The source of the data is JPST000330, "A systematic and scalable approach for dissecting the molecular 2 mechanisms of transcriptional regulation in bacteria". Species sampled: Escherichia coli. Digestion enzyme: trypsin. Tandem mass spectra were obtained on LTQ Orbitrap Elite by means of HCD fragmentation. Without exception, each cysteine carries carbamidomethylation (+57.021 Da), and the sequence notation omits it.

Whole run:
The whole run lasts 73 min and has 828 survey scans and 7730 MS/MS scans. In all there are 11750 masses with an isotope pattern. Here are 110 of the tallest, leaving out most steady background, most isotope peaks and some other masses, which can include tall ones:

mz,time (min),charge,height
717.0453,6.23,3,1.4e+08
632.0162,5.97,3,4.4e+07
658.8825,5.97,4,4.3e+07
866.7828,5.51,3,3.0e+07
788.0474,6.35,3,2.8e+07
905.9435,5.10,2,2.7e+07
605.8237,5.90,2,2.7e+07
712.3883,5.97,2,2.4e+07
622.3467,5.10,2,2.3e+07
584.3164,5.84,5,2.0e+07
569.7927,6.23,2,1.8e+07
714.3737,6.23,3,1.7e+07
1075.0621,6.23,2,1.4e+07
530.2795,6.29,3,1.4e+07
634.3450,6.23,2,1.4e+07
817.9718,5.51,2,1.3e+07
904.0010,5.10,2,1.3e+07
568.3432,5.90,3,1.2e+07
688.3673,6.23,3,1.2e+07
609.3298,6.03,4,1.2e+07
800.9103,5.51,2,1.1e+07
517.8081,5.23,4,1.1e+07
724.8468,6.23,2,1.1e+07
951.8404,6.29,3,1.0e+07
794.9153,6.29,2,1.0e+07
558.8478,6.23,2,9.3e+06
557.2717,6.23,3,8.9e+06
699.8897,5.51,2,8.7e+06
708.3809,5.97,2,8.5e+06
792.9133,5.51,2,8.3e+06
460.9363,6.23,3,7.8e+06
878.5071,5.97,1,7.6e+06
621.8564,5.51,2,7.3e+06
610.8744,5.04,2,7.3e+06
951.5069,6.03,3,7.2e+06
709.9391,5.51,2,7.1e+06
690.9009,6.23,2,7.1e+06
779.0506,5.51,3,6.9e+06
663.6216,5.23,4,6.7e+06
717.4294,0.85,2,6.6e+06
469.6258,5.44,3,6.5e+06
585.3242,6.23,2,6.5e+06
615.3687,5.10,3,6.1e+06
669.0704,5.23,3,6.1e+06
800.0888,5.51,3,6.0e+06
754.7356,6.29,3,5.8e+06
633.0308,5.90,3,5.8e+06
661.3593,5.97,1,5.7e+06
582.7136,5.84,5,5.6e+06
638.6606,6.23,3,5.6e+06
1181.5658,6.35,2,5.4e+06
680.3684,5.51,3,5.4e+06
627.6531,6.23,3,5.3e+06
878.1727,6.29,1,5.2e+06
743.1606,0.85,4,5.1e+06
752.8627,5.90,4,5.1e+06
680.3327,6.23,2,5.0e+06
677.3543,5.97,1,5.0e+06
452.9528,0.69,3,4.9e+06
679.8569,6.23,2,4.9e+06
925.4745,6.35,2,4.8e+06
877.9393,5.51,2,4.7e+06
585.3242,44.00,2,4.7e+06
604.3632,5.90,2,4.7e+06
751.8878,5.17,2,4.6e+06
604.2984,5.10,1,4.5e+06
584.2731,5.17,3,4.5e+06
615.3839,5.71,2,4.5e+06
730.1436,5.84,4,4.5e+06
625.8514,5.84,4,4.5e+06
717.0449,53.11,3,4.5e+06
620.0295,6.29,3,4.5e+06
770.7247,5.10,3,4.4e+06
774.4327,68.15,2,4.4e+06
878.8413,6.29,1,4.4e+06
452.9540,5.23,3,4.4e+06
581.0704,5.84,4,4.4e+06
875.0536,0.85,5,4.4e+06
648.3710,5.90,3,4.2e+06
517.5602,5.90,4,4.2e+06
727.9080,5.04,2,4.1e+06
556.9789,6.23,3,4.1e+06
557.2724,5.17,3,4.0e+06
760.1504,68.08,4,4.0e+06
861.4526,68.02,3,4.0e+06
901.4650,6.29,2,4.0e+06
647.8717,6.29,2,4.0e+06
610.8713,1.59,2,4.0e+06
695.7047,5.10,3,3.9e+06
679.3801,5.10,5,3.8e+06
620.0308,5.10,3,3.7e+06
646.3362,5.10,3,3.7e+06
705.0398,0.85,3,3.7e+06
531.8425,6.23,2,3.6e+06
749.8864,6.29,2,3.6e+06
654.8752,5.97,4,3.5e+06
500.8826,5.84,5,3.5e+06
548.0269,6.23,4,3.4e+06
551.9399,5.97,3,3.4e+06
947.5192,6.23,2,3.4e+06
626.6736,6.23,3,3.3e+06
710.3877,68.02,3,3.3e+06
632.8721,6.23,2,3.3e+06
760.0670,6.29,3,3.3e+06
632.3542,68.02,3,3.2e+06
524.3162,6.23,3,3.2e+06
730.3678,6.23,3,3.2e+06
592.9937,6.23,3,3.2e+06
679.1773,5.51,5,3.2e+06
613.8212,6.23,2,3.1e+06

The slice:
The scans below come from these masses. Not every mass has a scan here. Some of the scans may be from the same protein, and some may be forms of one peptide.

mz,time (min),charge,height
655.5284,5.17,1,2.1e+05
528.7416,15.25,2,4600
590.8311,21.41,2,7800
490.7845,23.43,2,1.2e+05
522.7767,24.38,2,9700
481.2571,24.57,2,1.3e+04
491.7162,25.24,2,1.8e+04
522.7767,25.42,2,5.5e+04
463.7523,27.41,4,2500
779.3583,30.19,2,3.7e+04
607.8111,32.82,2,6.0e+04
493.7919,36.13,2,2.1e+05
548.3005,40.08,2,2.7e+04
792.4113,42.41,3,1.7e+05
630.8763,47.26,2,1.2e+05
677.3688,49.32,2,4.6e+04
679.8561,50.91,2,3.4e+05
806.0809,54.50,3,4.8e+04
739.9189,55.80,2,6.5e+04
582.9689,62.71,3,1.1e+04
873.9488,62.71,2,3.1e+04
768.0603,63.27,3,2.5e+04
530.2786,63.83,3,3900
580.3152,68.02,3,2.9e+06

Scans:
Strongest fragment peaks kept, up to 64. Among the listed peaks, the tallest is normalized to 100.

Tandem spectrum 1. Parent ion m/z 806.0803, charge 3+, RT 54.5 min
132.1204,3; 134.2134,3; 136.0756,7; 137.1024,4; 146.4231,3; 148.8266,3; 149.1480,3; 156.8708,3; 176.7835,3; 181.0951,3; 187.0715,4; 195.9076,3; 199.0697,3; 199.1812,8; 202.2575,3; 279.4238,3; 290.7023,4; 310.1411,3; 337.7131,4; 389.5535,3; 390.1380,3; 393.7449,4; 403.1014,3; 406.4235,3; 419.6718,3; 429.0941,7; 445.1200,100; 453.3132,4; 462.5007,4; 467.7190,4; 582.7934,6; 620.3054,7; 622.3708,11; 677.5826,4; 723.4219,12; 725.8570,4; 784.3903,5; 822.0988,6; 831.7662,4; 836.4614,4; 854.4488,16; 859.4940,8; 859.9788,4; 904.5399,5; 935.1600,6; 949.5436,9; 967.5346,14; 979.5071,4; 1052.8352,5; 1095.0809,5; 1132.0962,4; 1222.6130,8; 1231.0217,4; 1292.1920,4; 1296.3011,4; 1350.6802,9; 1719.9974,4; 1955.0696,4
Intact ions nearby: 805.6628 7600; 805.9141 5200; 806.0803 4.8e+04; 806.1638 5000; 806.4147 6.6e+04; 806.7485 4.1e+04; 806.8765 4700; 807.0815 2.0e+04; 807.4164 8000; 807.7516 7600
Rank 1: DALNNVHITDEQVLMTPEQLK[Label:13C(6)15N(2)]
ID confidence: fairly confident, 90%
Ions assigned:
b2+: 187.0715
y5+: 622.3708
y6+: 723.4219
y7+: 854.4488
y8-H2O+: 949.5436
y8+: 967.5346

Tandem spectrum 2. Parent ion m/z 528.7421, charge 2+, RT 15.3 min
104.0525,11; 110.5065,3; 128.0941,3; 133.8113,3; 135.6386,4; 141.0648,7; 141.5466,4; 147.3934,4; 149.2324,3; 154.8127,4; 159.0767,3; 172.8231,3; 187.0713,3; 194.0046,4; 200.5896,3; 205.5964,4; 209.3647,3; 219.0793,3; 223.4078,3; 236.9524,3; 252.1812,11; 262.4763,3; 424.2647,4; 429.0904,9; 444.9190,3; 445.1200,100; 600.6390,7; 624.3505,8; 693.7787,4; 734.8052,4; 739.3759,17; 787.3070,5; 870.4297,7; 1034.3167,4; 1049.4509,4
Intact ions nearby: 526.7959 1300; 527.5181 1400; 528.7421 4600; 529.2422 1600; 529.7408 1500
Rank 1: ADMDAETAPK[Label:13C(6)15N(2)]
ID confidence: confident, 99%
Ions assigned:
imm(M): 104.0525
a2+: 159.0767
b2+: 187.0713
y2+: 252.1812
y4+: 424.2647
y6+: 624.3505
y7+: 739.3759
b8-H2O+: 787.3070
y8+: 870.4297

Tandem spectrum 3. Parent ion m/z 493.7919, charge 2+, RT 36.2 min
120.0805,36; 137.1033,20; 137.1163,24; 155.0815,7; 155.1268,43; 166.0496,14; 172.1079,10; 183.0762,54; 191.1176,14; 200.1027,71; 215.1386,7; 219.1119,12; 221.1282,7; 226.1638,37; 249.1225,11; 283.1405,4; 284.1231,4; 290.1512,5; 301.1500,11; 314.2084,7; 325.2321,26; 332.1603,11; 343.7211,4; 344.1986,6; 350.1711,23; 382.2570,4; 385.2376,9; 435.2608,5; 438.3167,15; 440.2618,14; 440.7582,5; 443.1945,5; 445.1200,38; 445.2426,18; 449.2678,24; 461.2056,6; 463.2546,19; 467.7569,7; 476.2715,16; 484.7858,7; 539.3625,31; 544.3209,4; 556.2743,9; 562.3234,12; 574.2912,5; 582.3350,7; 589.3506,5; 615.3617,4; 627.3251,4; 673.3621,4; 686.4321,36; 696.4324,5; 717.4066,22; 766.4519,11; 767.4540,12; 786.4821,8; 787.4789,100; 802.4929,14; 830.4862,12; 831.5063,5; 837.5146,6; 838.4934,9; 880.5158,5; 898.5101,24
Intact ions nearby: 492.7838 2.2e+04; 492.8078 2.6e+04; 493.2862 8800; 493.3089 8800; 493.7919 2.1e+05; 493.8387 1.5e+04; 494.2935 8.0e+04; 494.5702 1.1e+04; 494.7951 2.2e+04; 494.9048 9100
Rank 1: AQTFTLVAK[Label:13C(6)15N(2)]
ID confidence: confident, 99%
Ions assigned:
imm(F): 120.0805
y1-H2O+: 137.1163
y1+: 155.1268
a2+: 172.1079
b2-NH3+: 183.0762
b2+: 200.1027
internal TL: 215.1386
internal TF-CO: 221.1282
y2+: 226.1638
internal TF: 249.1225
b3-H2O+: 283.1405
b3-NH3+: 284.1231
b3+: 301.1500
internal TLV: 314.2084
y3+: 325.2321
internal TFT-H2O: 332.1603
y6++: 343.7211
internal TFT: 350.1711
y7-H2O++: 385.2376
y4+: 438.3167
y8-H2O++: 449.2678
internal TFTL: 463.2546
precursor-H2O++: 484.7858
y5+: 539.3625
y6+: 686.4321
y7+: 787.4789
y8-NH3+: 898.5101

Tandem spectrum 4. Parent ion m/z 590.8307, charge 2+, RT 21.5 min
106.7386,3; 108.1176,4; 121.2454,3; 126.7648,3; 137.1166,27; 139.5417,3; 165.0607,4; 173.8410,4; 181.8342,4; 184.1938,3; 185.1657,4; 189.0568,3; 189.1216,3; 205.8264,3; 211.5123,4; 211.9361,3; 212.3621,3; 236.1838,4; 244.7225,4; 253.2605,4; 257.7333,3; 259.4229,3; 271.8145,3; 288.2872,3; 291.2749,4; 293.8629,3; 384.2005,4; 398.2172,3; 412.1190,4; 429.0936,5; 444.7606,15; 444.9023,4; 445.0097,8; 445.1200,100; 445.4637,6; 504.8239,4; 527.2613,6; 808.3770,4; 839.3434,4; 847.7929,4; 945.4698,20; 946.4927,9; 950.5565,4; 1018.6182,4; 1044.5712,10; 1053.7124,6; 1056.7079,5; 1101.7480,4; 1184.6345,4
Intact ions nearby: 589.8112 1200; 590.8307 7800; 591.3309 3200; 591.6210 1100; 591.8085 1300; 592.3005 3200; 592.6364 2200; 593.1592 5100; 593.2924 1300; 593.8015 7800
Rank 1: K[Label:13C(6)15N(2)]VYAAIEAGDK[Label:13C(6)15N(2)]
ID confidence: doubtful, 35%
Ions assigned:
y1-H2O+: 137.1166
b2+: 236.1838
y4+: 398.2172
y5+: 527.2613
y9+: 945.4698

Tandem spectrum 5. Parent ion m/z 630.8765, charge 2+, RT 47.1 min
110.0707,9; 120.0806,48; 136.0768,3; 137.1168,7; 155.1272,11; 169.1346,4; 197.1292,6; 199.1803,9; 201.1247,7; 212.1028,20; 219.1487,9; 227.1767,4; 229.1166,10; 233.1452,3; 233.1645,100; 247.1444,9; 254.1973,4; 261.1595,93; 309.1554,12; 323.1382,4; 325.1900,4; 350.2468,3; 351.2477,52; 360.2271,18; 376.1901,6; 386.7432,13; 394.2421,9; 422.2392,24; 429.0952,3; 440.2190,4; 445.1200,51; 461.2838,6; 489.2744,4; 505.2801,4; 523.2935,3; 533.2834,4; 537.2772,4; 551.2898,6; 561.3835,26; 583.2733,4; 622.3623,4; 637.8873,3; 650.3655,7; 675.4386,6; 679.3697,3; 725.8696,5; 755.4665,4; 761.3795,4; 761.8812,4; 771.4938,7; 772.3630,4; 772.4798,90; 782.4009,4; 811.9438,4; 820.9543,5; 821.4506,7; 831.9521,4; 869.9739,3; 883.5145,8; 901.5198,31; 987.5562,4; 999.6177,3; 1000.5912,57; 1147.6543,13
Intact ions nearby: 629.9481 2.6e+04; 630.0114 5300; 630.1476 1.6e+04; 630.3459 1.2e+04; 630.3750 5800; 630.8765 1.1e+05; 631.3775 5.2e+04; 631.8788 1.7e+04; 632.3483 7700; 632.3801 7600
Rank 1: LFVEPNPIPVK[Label:13C(6)15N(2)]
ID confidence: confident, 99%
Ions assigned:
imm(F): 120.0806
y1-H2O+: 137.1168
y1+: 155.1272
internal PV-CO: 169.1346
internal PV: 197.1292
internal VE-CO: 201.1247
internal PN: 212.1028
internal FV-CO: 219.1487
internal VE: 229.1166
a2+: 233.1645
internal FV: 247.1444
y2+: 254.1973
b2+: 261.1595
internal PNP: 309.1554
y3+: 351.2477
b3+: 360.2271
y7++: 386.7432
internal PNPI: 422.2392
b4+: 489.2744
y5+: 561.3835
precursor-NH3++: 622.3623
y7+: 772.4798
y8-H2O+: 883.5145
y8+: 901.5198
y9+: 1000.5912
y10+: 1147.6543

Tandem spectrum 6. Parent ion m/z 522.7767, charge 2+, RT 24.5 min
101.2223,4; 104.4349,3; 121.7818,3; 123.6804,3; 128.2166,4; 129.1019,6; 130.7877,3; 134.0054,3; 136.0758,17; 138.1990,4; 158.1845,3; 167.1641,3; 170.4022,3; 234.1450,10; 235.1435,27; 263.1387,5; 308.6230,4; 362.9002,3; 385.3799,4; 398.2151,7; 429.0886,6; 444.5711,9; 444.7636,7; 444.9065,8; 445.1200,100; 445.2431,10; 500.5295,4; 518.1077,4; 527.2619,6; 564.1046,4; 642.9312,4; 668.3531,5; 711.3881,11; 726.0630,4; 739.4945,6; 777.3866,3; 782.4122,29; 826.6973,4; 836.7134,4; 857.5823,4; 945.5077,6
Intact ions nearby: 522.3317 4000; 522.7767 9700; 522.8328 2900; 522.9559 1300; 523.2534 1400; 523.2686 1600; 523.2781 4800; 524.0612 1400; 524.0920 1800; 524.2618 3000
Rank 1: VYAAIEAGDK[Label:13C(6)15N(2)]
ID confidence: tentative, 55%
Ions assigned:
imm(Y): 136.0758
a2+: 235.1435
b2+: 263.1387
y4+: 398.2151
y5+: 527.2619
y7+: 711.3881
y8+: 782.4122

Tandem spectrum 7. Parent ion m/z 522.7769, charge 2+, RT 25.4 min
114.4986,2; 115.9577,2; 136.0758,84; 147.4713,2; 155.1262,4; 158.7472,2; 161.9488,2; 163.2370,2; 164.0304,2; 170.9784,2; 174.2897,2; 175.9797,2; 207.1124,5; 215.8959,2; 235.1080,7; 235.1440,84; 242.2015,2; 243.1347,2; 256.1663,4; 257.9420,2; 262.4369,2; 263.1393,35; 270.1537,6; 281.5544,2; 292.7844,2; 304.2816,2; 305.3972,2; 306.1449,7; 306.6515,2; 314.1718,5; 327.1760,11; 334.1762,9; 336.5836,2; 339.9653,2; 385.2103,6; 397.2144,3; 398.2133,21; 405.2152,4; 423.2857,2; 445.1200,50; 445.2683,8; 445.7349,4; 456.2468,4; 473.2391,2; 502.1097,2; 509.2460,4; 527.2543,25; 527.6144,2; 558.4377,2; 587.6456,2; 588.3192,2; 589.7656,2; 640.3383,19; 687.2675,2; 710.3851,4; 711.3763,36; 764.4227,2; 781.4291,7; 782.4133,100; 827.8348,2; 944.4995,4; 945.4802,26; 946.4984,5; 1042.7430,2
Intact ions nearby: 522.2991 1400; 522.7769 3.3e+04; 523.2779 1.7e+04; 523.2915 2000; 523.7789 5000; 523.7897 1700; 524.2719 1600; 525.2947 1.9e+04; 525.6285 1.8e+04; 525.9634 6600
Rank 1: VYAAIEAGDK[Label:13C(6)15N(2)]
ID confidence: confident, 99%
Ions assigned:
imm(Y): 136.0758
y1+: 155.1262
internal YA-CO: 207.1124
internal YA: 235.1080
a2+: 235.1440
internal IE: 243.1347
internal AAI: 256.1663
b2+: 263.1393
y2+: 270.1537
internal YAA: 306.1449
internal AIE: 314.1718
y3+: 327.1760
b3+: 334.1762
internal AAIE: 385.2103
y4+: 398.2133
b4+: 405.2152
y9++: 473.2391
y5-H2O+: 509.2460
y5+: 527.2543
y6+: 640.3383
y7+: 711.3763
y8+: 782.4133
y9+: 945.4802

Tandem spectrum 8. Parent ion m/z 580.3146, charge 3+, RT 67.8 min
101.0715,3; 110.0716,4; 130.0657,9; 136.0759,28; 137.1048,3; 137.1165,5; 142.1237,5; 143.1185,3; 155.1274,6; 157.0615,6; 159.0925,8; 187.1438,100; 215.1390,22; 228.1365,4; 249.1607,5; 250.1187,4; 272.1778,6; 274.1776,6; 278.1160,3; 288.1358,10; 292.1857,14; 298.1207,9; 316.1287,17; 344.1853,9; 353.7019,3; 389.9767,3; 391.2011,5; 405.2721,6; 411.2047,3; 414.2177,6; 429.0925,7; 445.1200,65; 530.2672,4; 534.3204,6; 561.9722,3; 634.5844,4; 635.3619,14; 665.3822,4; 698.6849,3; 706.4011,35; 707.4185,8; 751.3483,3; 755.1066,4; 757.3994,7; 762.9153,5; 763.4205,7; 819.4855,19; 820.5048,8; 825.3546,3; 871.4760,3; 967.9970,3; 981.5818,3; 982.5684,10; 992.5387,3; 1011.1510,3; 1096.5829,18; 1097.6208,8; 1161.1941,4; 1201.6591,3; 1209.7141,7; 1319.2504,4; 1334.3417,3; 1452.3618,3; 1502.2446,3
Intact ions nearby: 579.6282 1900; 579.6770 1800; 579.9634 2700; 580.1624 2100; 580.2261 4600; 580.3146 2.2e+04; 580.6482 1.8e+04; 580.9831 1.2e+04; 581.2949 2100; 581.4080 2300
Rank 1: TIEWLNYIATELHK[Label:13C(6)15N(2)]
ID confidence: confident, 99%
Ions assigned:
imm(H): 110.0716
imm(Y): 136.0759
y1-H2O+: 137.1165
y1+: 155.1274
imm(W): 159.0925
a2+: 187.1438
b2+: 215.1390
internal LN: 228.1365
internal NY-CO: 250.1187
y2-H2O+: 274.1776
internal NY: 278.1160
internal EW-CO: 288.1358
y2+: 292.1857
internal EW-H2O: 298.1207
internal EW: 316.1287
b3+: 344.1853
y6++: 353.7019
internal LNY: 391.2011
y3+: 405.2721
internal WLN: 414.2177
b4+: 530.2672
y4+: 534.3204
y5+: 635.3619
y6+: 706.4011
b6+: 757.3994
y12++: 762.9153
y12++ isotope: 763.4205
y7+: 819.4855
y8+: 982.5684
y9+: 1096.5829

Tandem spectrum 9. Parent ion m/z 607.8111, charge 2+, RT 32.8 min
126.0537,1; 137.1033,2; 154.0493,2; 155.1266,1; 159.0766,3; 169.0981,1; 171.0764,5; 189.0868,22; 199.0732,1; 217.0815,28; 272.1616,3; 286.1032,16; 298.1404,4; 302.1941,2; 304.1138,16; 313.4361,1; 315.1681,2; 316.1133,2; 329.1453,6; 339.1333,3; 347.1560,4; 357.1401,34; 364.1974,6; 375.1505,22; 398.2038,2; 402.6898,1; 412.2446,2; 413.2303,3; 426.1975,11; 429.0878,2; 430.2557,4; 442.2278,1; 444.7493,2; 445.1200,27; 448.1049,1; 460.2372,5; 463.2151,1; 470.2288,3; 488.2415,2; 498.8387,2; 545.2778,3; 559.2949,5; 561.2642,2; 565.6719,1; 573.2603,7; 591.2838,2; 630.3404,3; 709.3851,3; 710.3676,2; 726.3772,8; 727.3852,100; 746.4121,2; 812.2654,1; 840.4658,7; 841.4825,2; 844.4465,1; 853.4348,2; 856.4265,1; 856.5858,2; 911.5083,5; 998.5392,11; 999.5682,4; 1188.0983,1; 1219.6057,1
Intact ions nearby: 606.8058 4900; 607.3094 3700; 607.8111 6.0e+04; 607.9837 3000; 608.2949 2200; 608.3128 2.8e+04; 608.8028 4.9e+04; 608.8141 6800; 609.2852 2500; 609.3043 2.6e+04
Rank 1: SESAIPAEQFK[Label:13C(6)15N(2)]
ID confidence: confident, 99%
Ions assigned:
y1+: 155.1266
internal SA: 159.0766
internal PA: 169.0981
a2+: 189.0868
b2-H2O+: 199.0732
b2+: 217.0815
internal SAI: 272.1616
b3-H2O+: 286.1032
internal PAE: 298.1404
y2+: 302.1941
b3+: 304.1138
internal AEQ: 329.1453
a4+: 347.1560
b4-H2O+: 357.1401
y6++: 364.1974
b4+: 375.1505
y3-H2O+: 412.2446
y3-NH3+: 413.2303
internal PAEQ: 426.1975
y3+: 430.2557
a5+: 460.2372
b5-H2O+: 470.2288
b5+: 488.2415
y4+: 559.2949
y5+: 630.3404
y6-NH3+: 710.3676
y6+: 727.3852
y7+: 840.4658
y8+: 911.5083
y9+: 998.5392

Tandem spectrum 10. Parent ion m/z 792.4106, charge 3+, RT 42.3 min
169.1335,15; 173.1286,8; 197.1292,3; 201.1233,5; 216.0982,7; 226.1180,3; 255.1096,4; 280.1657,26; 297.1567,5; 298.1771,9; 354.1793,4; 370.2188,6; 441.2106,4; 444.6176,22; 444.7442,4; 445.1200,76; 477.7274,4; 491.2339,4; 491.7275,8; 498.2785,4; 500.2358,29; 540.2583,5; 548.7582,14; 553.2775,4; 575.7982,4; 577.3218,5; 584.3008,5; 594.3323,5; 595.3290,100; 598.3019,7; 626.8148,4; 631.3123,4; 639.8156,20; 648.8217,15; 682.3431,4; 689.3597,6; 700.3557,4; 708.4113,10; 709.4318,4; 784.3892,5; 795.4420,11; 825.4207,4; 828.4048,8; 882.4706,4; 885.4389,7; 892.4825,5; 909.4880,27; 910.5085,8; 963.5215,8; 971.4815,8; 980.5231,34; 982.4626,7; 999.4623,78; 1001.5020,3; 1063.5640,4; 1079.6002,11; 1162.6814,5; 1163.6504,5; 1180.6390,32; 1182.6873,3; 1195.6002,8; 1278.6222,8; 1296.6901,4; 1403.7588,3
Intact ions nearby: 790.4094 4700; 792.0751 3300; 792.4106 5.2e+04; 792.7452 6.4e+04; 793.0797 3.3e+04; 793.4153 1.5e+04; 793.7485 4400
Rank 1: SQTVHFQGNPVTVANSIPQAGSK[Label:13C(6)15N(2)]
ID confidence: confident, 99%
Ions assigned:
internal PV-CO: 169.1335
internal TV-CO: 173.1286
internal PV: 197.1292
internal TV: 201.1233
b2+: 216.0982
internal PQ: 226.1180
internal PVT-H2O: 280.1657
internal PQA: 297.1567
internal PVT: 298.1771
internal PQAG: 354.1793
y4+: 370.2188
internal PQAGS: 441.2106
b9-H2O++: 491.2339
b9-NH3++: 491.7275
y5+: 498.2785
b9++: 500.2358
b10-NH3++: 540.2583
b10++: 548.7582
b5+: 553.2775
y6-H2O+: 577.3218
y6+: 595.3290
b11++: 598.3019
b12-H2O++: 639.8156
b12++: 648.8217
b6-H2O+: 682.3431
b13-H2O++: 689.3597
y7+: 708.4113
y8+: 795.4420
b16-H2O++: 825.4207
b7+: 828.4048
b8+: 885.4389
y9+: 909.4880
y10+: 980.5231
b9+: 999.4623
y11+: 1079.6002
y12+: 1180.6390
b11+: 1195.6002
b12-H2O+: 1278.6222

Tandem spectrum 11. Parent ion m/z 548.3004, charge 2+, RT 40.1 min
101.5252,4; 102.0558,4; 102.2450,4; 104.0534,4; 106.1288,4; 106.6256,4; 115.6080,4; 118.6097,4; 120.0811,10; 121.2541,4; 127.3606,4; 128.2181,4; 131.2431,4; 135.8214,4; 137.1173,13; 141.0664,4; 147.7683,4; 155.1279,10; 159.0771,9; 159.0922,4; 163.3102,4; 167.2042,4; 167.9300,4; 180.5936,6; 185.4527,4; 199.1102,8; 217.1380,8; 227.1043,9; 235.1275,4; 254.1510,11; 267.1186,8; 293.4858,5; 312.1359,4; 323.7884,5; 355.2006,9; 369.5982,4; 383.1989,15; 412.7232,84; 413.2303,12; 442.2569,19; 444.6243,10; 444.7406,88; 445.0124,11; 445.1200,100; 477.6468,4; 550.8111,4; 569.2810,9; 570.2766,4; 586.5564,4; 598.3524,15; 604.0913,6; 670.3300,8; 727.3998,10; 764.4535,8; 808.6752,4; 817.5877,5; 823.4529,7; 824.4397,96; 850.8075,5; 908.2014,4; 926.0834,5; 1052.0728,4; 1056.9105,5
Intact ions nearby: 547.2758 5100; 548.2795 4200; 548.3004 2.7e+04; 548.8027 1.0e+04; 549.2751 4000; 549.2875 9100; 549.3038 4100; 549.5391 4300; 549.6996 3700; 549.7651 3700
Rank 1: ASIPEGVWTK[Label:13C(6)15N(2)]
ID confidence: confident, 99%
Ions assigned:
imm(E): 102.0558
y1-H2O+: 137.1173
b2-H2O+: 141.0664
y1+: 155.1279
b2+: 159.0771
imm(W): 159.0922
b3-H2O+: 254.1510
y6-H2O++: 355.2006
y7++: 412.7232
y3+: 442.2569
y5+: 598.3524
y6+: 727.3998
y7+: 824.4397

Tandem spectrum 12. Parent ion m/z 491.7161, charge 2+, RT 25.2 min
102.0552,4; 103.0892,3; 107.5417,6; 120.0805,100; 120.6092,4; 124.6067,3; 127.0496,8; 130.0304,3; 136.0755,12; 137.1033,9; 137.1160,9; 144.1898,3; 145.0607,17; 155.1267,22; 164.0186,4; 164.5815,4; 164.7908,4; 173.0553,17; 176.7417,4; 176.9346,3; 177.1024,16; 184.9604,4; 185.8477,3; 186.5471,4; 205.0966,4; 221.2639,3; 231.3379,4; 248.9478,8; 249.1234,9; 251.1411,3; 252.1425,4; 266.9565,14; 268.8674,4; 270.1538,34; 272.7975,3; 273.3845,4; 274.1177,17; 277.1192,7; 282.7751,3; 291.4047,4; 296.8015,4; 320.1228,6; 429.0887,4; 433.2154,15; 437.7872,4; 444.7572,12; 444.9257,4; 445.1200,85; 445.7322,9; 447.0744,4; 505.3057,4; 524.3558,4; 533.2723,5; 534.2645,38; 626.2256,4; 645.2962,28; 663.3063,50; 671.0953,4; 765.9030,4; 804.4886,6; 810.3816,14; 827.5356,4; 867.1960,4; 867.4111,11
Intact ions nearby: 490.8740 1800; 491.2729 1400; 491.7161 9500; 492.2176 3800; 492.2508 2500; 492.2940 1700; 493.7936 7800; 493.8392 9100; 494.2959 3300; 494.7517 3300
Rank 1: DGFETYDK[Label:13C(6)15N(2)]
ID confidence: confident, 99%
Ions assigned:
imm(E): 102.0552
imm(F): 120.0805
imm(Y): 136.0755
y1-H2O+: 137.1160
a2+: 145.0607
y1+: 155.1267
b2+: 173.0553
internal GF-CO: 177.1024
internal GF: 205.0966
internal FE-CO: 249.1234
y2-H2O+: 252.1425
y2+: 270.1538
internal FE: 277.1192
b3+: 320.1228
y3+: 433.2154
y4+: 534.2645
y5-H2O+: 645.2962
y5+: 663.3063
y6+: 810.3816

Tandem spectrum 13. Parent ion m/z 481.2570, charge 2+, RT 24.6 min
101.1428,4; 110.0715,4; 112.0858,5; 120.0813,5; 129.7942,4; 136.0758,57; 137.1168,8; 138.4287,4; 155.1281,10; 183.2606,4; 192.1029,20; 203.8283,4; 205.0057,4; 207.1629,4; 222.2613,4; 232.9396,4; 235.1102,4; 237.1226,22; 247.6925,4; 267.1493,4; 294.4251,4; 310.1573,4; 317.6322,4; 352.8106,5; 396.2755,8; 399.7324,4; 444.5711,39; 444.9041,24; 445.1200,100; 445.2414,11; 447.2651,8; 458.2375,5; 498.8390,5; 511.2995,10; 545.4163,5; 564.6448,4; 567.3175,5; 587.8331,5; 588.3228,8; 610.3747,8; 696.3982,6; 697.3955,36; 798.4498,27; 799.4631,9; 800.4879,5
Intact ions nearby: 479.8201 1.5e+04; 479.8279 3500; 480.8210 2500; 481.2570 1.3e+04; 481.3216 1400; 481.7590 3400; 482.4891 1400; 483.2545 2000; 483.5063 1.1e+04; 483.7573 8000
Rank 1: YTSVDQLK[Label:13C(6)15N(2)]
ID confidence: confident, 99%
Ions assigned:
imm(Y): 136.0758
y1-H2O+: 137.1168
y1+: 155.1281
a2+: 237.1226
y3+: 396.2755
y7++: 399.7324
y4+: 511.2995
y5+: 610.3747
y6+: 697.3955
y7+: 798.4498

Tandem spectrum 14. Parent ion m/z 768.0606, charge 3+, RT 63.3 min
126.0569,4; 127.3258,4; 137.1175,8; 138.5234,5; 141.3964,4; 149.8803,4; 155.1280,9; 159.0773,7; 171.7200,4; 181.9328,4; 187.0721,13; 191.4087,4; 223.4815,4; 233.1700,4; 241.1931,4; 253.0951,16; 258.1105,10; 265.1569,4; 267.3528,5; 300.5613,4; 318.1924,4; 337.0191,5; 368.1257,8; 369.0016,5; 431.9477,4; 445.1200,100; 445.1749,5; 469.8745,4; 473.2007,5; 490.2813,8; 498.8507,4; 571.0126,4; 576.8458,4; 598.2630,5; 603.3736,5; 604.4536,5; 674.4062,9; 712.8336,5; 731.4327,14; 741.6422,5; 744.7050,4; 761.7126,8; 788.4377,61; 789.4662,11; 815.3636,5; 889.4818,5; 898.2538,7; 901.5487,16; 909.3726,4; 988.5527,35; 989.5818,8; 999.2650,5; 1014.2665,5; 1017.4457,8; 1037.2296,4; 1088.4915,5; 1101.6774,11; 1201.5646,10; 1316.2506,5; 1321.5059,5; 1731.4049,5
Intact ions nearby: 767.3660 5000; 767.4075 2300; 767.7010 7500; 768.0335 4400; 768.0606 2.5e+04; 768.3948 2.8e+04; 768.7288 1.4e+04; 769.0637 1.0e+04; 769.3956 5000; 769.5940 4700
Rank 1: GEATADAAQSDALLSLGGAITAYK[Label:13C(6)15N(2)]
ID confidence: fairly confident, 90%
Ions assigned:
y1-H2O+: 137.1175
y1+: 155.1280
a2+: 159.0773
b2+: 187.0721
b3+: 258.1105
y2+: 318.1924
y4+: 490.2813
y5+: 603.3736
y6+: 674.4062
y7+: 731.4327
y8+: 788.4377
b9+: 815.3636
y10+: 988.5527
b13+: 1201.5646

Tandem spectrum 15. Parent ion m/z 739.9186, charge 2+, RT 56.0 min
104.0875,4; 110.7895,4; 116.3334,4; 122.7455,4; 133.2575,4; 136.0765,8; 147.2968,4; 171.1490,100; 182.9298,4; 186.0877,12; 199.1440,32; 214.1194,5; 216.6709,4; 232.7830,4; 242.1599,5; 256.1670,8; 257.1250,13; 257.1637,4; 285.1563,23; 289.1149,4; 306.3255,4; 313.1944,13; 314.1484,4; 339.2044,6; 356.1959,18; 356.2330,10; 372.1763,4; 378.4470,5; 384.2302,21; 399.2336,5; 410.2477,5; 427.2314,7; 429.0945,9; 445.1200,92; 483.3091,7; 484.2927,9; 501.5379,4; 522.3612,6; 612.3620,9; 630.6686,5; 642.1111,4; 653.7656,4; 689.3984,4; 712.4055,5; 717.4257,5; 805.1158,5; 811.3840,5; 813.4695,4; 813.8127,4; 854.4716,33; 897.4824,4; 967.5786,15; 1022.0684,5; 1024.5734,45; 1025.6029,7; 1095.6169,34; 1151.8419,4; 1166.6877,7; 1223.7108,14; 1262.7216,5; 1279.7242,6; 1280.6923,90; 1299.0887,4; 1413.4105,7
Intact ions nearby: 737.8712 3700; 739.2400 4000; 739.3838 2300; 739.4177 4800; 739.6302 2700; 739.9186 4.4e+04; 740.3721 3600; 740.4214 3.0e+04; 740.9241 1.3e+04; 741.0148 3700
Rank 1: VVGGAAGLIEEVAASK[Label:13C(6)15N(2)]
ID confidence: confident, 99%
Ions assigned:
a2+: 171.1490
internal GGA: 186.0877
b2+: 199.1440
internal VGG: 214.1194
y2+: 242.1599
b3+: 256.1670
internal GGAA: 257.1250
internal VGGA: 285.1563
y3+: 313.1944
a5+: 356.2330
internal IEE: 372.1763
b5+: 384.2302
y5+: 483.3091
y8+: 854.4716
y10+: 1024.5734
b12+: 1095.6169
y14+: 1280.6923

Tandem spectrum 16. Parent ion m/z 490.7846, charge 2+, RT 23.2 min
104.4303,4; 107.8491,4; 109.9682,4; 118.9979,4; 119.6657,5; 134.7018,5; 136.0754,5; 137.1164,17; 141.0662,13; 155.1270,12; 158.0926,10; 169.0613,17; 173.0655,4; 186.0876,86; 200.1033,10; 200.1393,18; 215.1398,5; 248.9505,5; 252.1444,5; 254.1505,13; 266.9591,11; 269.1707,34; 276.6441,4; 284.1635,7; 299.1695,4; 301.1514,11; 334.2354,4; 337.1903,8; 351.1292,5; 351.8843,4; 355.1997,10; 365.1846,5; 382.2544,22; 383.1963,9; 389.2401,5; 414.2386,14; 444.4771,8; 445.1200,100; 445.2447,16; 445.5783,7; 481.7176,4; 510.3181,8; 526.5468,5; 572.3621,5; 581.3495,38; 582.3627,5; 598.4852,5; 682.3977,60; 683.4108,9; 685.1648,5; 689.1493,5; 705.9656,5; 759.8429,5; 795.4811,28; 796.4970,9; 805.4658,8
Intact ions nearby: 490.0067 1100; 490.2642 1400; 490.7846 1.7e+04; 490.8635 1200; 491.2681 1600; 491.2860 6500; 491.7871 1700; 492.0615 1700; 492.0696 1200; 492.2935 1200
Rank 1: ANLTAQINK[Label:13C(6)15N(2)]
ID confidence: confident, 99%
Ions assigned:
y1-H2O+: 137.1164
y1+: 155.1270
a2+: 158.0926
b2-NH3+: 169.0613
b2+: 186.0876
internal AQ: 200.1033
internal LT: 215.1398
y2-NH3+: 252.1444
y2+: 269.1707
b3+: 299.1695
internal TAQ: 301.1514
y3+: 382.2544
b4-NH3+: 383.1963
y7-H2O++: 389.2401
y4+: 510.3181
y5+: 581.3495
y6+: 682.3977
y7+: 795.4811

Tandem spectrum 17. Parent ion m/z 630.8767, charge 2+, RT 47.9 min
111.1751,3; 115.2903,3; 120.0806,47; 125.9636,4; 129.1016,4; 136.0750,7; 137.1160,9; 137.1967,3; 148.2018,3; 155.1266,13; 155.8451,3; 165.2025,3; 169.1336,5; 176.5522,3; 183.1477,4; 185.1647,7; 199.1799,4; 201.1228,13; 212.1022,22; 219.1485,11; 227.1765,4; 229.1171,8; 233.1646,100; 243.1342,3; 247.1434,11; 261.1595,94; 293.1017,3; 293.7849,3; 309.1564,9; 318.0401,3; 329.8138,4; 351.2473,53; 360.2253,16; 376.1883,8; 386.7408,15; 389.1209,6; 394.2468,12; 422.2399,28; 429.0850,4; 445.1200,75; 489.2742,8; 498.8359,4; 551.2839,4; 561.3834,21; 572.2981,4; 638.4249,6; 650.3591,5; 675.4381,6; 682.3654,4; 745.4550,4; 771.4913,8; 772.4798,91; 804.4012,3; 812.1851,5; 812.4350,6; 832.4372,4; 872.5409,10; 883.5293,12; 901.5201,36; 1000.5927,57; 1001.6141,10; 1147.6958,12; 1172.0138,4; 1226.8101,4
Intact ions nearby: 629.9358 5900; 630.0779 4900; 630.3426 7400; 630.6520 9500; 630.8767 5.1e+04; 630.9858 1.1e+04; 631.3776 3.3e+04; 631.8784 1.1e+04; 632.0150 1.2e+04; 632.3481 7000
Same precursor as scan 5. The peaks in common include that scan's b4+, y1+, y3+, y5+, y7+, y7++, y8+ and y9+.
Rank 1: LFVEPNPIPVK[Label:13C(6)15N(2)]
ID confidence: confident, 99%
Ions assigned:
imm(F): 120.0806
y1-H2O+: 137.1160
y1+: 155.1266
internal VE-CO: 201.1228
internal PN: 212.1022
internal FV-CO: 219.1485
internal VE: 229.1171
a2+: 233.1646
internal FV: 247.1434
b2+: 261.1595
internal PNP: 309.1564
y3+: 351.2473
b3+: 360.2253
internal FVE: 376.1883
y7++: 386.7408
internal PNPI: 422.2399
b4+: 489.2742
y5+: 561.3834
y7+: 772.4798
y8+: 901.5201
y9+: 1000.5927

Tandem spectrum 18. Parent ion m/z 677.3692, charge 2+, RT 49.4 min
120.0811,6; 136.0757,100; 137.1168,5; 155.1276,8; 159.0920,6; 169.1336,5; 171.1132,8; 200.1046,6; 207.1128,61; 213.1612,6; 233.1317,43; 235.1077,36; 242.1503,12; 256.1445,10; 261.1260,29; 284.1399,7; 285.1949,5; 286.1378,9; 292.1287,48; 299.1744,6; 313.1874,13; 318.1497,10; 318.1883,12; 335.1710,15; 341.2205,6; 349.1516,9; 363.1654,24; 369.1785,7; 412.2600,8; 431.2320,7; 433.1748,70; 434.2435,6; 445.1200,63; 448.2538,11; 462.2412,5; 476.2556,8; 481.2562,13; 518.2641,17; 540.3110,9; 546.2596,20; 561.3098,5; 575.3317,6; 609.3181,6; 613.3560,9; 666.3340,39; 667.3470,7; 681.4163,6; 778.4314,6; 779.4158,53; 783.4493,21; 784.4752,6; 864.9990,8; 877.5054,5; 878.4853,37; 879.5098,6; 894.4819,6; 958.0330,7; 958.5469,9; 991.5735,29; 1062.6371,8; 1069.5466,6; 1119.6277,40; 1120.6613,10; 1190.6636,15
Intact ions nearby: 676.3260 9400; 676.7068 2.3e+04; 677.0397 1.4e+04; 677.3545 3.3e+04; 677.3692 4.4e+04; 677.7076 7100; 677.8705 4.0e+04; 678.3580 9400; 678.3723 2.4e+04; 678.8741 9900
Rank 1: YAGALVLGQYYK[Label:13C(6)15N(2)]
ID confidence: confident, 99%
Ions assigned:
imm(Y): 136.0757
y1-H2O+: 137.1168
y1+: 155.1276
internal LG: 171.1132
internal AGA: 200.1046
a2+: 207.1128
internal LV: 213.1612
b2+: 235.1077
internal GAL: 242.1503
b3+: 292.1287
internal AGAL: 313.1874
y2+: 318.1883
a4+: 335.1710
internal GALV: 341.2205
internal GQY: 349.1516
b4+: 363.1654
y7-NH3++: 431.2320
a5+: 448.2538
b5+: 476.2556
y3+: 481.2562
y4+: 609.3181
y5+: 666.3340
y6+: 779.4158
y7+: 878.4853
y8+: 991.5735
y10+: 1119.6277
y11+: 1190.6636

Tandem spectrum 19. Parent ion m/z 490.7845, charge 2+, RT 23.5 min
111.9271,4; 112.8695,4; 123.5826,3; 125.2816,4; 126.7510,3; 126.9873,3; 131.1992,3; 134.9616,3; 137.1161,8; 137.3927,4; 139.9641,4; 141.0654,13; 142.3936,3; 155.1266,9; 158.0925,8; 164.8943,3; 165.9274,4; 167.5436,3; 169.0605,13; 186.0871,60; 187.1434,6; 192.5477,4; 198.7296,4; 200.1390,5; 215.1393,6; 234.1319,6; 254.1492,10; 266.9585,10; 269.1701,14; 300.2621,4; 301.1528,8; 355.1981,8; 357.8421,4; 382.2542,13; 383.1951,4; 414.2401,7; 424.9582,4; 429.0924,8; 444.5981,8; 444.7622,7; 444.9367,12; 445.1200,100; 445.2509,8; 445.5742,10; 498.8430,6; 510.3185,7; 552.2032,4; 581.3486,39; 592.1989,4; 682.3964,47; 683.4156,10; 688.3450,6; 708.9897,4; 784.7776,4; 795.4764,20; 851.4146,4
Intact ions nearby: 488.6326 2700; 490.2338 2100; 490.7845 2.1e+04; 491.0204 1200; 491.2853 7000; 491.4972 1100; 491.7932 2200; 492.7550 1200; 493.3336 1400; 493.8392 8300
Same precursor as scan 16 and at about the same time. Shared peaks include scan 16's b2+, y1+, y2+, y3+, y5+, y6+ and y7+.
Rank 1: ANLTAQINK[Label:13C(6)15N(2)]
ID confidence: confident, 99%
Ions assigned:
y1-H2O+: 137.1161
y1+: 155.1266
a2+: 158.0925
b2-NH3+: 169.0605
b2+: 186.0871
internal LT-CO: 187.1434
internal LT: 215.1393
y2+: 269.1701
internal TAQ: 301.1528
y3+: 382.2542
b4-NH3+: 383.1951
y5+: 581.3486
y6+: 682.3964
y7+: 795.4764

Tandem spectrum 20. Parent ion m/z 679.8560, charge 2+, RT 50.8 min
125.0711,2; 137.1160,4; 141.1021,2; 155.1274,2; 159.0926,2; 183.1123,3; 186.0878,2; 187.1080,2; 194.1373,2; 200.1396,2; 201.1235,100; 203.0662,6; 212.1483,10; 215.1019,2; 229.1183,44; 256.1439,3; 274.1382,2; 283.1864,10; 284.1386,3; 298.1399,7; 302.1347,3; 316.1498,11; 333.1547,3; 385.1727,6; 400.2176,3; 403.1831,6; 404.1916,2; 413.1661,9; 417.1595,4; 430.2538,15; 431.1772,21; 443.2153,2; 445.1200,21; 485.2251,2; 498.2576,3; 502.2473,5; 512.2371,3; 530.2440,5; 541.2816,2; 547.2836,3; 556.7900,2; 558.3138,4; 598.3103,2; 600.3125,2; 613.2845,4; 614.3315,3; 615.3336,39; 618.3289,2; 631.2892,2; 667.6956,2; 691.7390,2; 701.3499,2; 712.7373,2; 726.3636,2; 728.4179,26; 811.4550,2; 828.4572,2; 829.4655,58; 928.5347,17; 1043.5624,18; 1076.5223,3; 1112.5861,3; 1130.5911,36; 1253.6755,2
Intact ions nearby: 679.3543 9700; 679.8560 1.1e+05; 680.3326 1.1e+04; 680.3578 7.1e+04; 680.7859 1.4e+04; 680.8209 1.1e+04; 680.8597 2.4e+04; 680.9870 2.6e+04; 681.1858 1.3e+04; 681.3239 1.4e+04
Rank 1: DLSDVTLGQFAGK[Label:13C(6)15N(2)]
ID confidence: confident, 99%
Ions assigned:
y1-H2O+: 137.1160
y1+: 155.1274
internal GQ: 186.0878
internal DV-CO: 187.1080
y2-H2O+: 194.1373
a2+: 201.1235
internal SD: 203.0662
y2+: 212.1483
internal DV: 215.1019
b2+: 229.1183
y3+: 283.1864
b3-H2O+: 298.1399
internal SDV: 302.1347
b3+: 316.1498
internal GQF: 333.1547
internal TLGQ: 400.2176
a4+: 403.1831
internal GQFA: 404.1916
b4-H2O+: 413.1661
y4+: 430.2538
b4+: 431.1772
a5+: 502.2473
b5-H2O+: 512.2371
b5+: 530.2440
y5-NH3+: 541.2816
y11-H2O++: 556.7900
y5+: 558.3138
y6-NH3+: 598.3103
b6-H2O+: 613.2845
y6+: 615.3336
b6+: 631.2892
b7-H2O+: 726.3636
y7+: 728.4179
y8-H2O+: 811.4550
y8+: 829.4655
y9+: 928.5347
y10+: 1043.5624
b10+: 1076.5223
y11-H2O+: 1112.5861
y11+: 1130.5911

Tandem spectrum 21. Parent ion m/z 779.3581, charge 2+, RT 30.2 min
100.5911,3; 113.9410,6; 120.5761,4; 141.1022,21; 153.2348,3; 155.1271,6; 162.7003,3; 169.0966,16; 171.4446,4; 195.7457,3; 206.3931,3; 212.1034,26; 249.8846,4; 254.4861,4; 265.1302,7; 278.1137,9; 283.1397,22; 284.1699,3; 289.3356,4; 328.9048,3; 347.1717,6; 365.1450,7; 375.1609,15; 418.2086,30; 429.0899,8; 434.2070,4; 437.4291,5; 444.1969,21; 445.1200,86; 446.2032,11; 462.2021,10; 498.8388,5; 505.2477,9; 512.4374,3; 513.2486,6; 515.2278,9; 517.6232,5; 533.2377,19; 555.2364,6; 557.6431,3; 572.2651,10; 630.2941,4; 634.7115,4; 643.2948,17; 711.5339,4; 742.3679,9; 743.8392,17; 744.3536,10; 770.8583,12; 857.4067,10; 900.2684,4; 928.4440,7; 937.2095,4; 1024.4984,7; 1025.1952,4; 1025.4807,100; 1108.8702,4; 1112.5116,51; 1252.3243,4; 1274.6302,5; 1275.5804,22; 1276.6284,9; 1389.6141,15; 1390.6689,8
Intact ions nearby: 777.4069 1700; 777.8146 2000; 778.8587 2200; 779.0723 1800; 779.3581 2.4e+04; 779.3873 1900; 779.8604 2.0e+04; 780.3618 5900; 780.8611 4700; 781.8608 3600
Rank 1: APNYSPADVAQCEK[Label:13C(6)15N(2)]
ID confidence: confident, 99%
Ions assigned:
a2+: 141.1022
y1+: 155.1271
b2+: 169.0966
internal PN: 212.1034
b3-H2O+: 265.1302
internal NY: 278.1137
b3+: 283.1397
y2+: 284.1699
internal NYS: 365.1450
a4+: 418.2086
y3+: 444.1969
b4+: 446.2032
internal PNYS: 462.2021
y9++: 513.2486
b5-H2O+: 515.2278
b5+: 533.2377
y4-NH3+: 555.2364
y4+: 572.2651
b6+: 630.2941
y5+: 643.2948
y6+: 742.3679
y13++: 743.8392
precursor-NH3++: 770.8583
y7+: 857.4067
y8+: 928.4440
y9+: 1025.4807
y10+: 1112.5116
y11+: 1275.5804
y12+: 1389.6141

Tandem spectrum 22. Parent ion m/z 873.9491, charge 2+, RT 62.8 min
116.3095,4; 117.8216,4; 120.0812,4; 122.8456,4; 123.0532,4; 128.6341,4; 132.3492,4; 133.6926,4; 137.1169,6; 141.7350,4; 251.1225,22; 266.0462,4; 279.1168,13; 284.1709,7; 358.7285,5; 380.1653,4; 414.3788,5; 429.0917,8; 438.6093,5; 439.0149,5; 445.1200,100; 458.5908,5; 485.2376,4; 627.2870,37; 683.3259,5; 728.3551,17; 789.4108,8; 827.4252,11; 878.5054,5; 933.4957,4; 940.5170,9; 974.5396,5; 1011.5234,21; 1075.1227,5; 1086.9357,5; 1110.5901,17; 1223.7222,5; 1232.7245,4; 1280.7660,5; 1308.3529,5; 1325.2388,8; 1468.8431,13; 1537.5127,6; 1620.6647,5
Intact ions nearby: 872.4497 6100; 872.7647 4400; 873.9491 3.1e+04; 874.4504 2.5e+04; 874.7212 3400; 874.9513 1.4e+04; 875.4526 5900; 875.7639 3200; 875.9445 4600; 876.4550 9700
Rank 1: MFTGSIVAIVTPMDEK[Label:13C(6)15N(2)]
ID confidence: fairly confident, 85%
Ions assigned:
imm(F): 120.0812
y1-H2O+: 137.1169
a2+: 251.1225
b2+: 279.1168
y2+: 284.1709
b3+: 380.1653
y5+: 627.2870
b8-H2O+: 789.4108
y9+: 1011.5234
y10+: 1110.5901

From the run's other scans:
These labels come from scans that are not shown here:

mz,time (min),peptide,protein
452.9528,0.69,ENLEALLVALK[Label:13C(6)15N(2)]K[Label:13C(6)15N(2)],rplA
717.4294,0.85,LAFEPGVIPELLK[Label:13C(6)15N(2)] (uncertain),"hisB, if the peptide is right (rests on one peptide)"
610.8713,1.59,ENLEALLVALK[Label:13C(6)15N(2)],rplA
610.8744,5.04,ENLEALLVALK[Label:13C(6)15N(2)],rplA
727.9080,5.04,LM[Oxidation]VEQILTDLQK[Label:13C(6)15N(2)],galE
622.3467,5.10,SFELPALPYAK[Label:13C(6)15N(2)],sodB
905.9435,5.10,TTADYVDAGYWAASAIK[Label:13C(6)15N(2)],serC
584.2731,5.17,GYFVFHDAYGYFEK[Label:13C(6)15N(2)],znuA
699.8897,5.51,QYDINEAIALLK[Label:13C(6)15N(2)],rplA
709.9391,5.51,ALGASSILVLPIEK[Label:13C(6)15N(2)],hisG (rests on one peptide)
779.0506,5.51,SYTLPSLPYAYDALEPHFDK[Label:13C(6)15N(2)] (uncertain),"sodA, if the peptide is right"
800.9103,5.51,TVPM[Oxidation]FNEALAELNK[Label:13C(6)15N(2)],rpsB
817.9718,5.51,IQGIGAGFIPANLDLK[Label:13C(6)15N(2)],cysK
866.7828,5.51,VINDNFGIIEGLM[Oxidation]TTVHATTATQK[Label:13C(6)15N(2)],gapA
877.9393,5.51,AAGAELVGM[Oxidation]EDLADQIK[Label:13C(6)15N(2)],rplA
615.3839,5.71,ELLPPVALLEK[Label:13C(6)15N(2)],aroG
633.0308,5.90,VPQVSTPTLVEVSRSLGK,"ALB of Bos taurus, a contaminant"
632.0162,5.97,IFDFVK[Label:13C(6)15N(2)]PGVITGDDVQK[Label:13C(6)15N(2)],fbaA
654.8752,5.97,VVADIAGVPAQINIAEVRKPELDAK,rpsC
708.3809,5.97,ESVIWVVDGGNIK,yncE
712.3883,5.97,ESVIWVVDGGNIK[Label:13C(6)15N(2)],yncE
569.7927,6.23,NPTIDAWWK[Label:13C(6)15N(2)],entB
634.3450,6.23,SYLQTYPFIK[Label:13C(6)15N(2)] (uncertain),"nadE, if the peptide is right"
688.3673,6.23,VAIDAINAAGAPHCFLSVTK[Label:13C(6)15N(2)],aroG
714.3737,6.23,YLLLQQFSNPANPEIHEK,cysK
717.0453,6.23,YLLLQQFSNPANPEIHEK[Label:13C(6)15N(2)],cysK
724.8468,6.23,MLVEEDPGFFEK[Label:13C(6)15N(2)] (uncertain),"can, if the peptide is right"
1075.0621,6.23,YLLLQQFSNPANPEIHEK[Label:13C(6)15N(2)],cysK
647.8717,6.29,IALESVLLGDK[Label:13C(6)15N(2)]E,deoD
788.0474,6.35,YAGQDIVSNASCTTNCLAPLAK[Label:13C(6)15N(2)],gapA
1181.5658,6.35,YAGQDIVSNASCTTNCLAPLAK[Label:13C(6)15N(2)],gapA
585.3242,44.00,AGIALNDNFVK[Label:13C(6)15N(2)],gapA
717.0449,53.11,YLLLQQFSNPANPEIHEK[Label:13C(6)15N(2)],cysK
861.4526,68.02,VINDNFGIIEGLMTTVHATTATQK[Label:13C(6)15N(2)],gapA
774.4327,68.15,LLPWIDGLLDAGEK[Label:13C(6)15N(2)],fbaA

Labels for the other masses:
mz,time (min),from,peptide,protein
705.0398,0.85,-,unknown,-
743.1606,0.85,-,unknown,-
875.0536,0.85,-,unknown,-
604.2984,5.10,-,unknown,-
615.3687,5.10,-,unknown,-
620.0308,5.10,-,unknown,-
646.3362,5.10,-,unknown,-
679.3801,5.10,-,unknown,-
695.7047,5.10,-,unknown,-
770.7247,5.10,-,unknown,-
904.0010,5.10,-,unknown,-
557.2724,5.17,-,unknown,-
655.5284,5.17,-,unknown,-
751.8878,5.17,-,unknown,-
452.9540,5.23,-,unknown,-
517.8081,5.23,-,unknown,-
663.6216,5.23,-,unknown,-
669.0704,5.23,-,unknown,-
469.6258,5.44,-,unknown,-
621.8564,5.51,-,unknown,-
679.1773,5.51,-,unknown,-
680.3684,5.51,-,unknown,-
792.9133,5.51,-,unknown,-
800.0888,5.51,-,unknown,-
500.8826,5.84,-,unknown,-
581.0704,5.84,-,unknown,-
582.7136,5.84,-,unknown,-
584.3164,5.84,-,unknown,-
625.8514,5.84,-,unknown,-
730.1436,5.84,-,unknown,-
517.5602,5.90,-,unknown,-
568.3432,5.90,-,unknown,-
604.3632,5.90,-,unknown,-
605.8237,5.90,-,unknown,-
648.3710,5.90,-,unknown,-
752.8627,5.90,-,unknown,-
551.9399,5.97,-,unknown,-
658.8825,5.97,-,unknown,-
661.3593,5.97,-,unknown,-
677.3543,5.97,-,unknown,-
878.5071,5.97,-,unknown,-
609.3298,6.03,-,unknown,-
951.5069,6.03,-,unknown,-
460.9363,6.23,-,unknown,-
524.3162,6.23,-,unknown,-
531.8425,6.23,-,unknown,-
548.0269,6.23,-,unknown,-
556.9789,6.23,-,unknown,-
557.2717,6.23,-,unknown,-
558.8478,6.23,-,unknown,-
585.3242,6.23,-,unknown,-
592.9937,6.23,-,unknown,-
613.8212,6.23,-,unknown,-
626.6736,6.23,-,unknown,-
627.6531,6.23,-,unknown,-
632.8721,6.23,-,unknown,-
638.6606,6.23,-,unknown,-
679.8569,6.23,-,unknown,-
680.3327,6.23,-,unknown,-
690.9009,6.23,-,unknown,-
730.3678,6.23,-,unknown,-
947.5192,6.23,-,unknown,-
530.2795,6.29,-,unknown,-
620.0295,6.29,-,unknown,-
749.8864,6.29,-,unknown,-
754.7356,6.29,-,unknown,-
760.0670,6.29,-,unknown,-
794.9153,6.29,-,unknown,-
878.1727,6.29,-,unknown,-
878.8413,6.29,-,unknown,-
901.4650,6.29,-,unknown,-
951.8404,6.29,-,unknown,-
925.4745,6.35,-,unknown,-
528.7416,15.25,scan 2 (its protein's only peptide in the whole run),ADMDAETAPK[Label:13C(6)15N(2)],yebC (rests on one peptide)
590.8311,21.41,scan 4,K[Label:13C(6)15N(2)]VYAAIEAGDK[Label:13C(6)15N(2)] (only a guess),"rpsT, if the peptide is right"
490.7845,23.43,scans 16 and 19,ANLTAQINK[Label:13C(6)15N(2)],rpsT
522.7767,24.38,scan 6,VYAAIEAGDK[Label:13C(6)15N(2)] (uncertain),"rpsT, if the peptide is right"
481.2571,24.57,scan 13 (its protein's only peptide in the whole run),YTSVDQLK[Label:13C(6)15N(2)],artI (rests on one peptide)
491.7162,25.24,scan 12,DGFETYDK[Label:13C(6)15N(2)],efeO
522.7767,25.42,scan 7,VYAAIEAGDK[Label:13C(6)15N(2)],rpsT
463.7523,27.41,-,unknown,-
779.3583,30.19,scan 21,APNYSPADVAQCEK[Label:13C(6)15N(2)],aroF
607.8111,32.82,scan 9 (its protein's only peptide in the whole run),SESAIPAEQFK[Label:13C(6)15N(2)],rpsA (rests on one peptide)
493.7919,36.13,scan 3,AQTFTLVAK[Label:13C(6)15N(2)],tpx
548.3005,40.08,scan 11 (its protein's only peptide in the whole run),ASIPEGVWTK[Label:13C(6)15N(2)],accD (rests on one peptide)
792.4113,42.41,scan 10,SQTVHFQGNPVTVANSIPQAGSK[Label:13C(6)15N(2)],tpx
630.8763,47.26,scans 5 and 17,LFVEPNPIPVK[Label:13C(6)15N(2)],dapA
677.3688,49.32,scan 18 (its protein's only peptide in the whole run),YAGALVLGQYYK[Label:13C(6)15N(2)],mlaC (rests on one peptide)
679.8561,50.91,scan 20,DLSDVTLGQFAGK[Label:13C(6)15N(2)],tpx
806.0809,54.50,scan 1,DALNNVHITDEQVLMTPEQLK[Label:13C(6)15N(2)],aroF
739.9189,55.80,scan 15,VVGGAAGLIEEVAASK[Label:13C(6)15N(2)],efeO
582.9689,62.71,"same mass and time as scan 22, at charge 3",MFTGSIVAIVTPMDEK[Label:13C(6)15N(2)],dapA
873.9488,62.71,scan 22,MFTGSIVAIVTPMDEK[Label:13C(6)15N(2)],dapA
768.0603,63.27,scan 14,GEATADAAQSDALLSLGGAITAYK[Label:13C(6)15N(2)],efeO
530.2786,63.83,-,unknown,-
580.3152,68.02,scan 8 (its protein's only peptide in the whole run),TIEWLNYIATELHK[Label:13C(6)15N(2)],gstA (rests on one peptide)
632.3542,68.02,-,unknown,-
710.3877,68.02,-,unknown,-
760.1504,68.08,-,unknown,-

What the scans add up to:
- Scans 1 and 21: 2 peptides of Phospho-2-dehydro-3-deoxyheptonate aldolase, Tyr-sensitive (aroF, P00888). These scans cover residues 4-24 and 239-252 of its 356 residues.
- Scans 3, 10 and 20: 3 peptides of Thiol peroxidase (tpx, P0A864). These scans cover residues 2-46 of its 168 residues.
- Scans 5, 17 and 22: 2 peptides of 4-hydroxy-tetrahydrodipicolinate synthase (dapA, P63944). These scans cover residues 1-16 and 243-253 of its 292 residues.
- Scans 7, 16 and 19: 2 peptides of Small ribosomal subunit protein bS20 (rpsT, P0A7U9). These scans cover residues 35-44 and 77-85 of its 87 residues. Scans 4 and 6 may belong here too.
- Scans 12, 14 and 15: 3 peptides of Iron uptake system component EfeO (efeO, Q8XAS6). These scans cover residues 117-140, 260-275 and 338-345 of its 375 residues.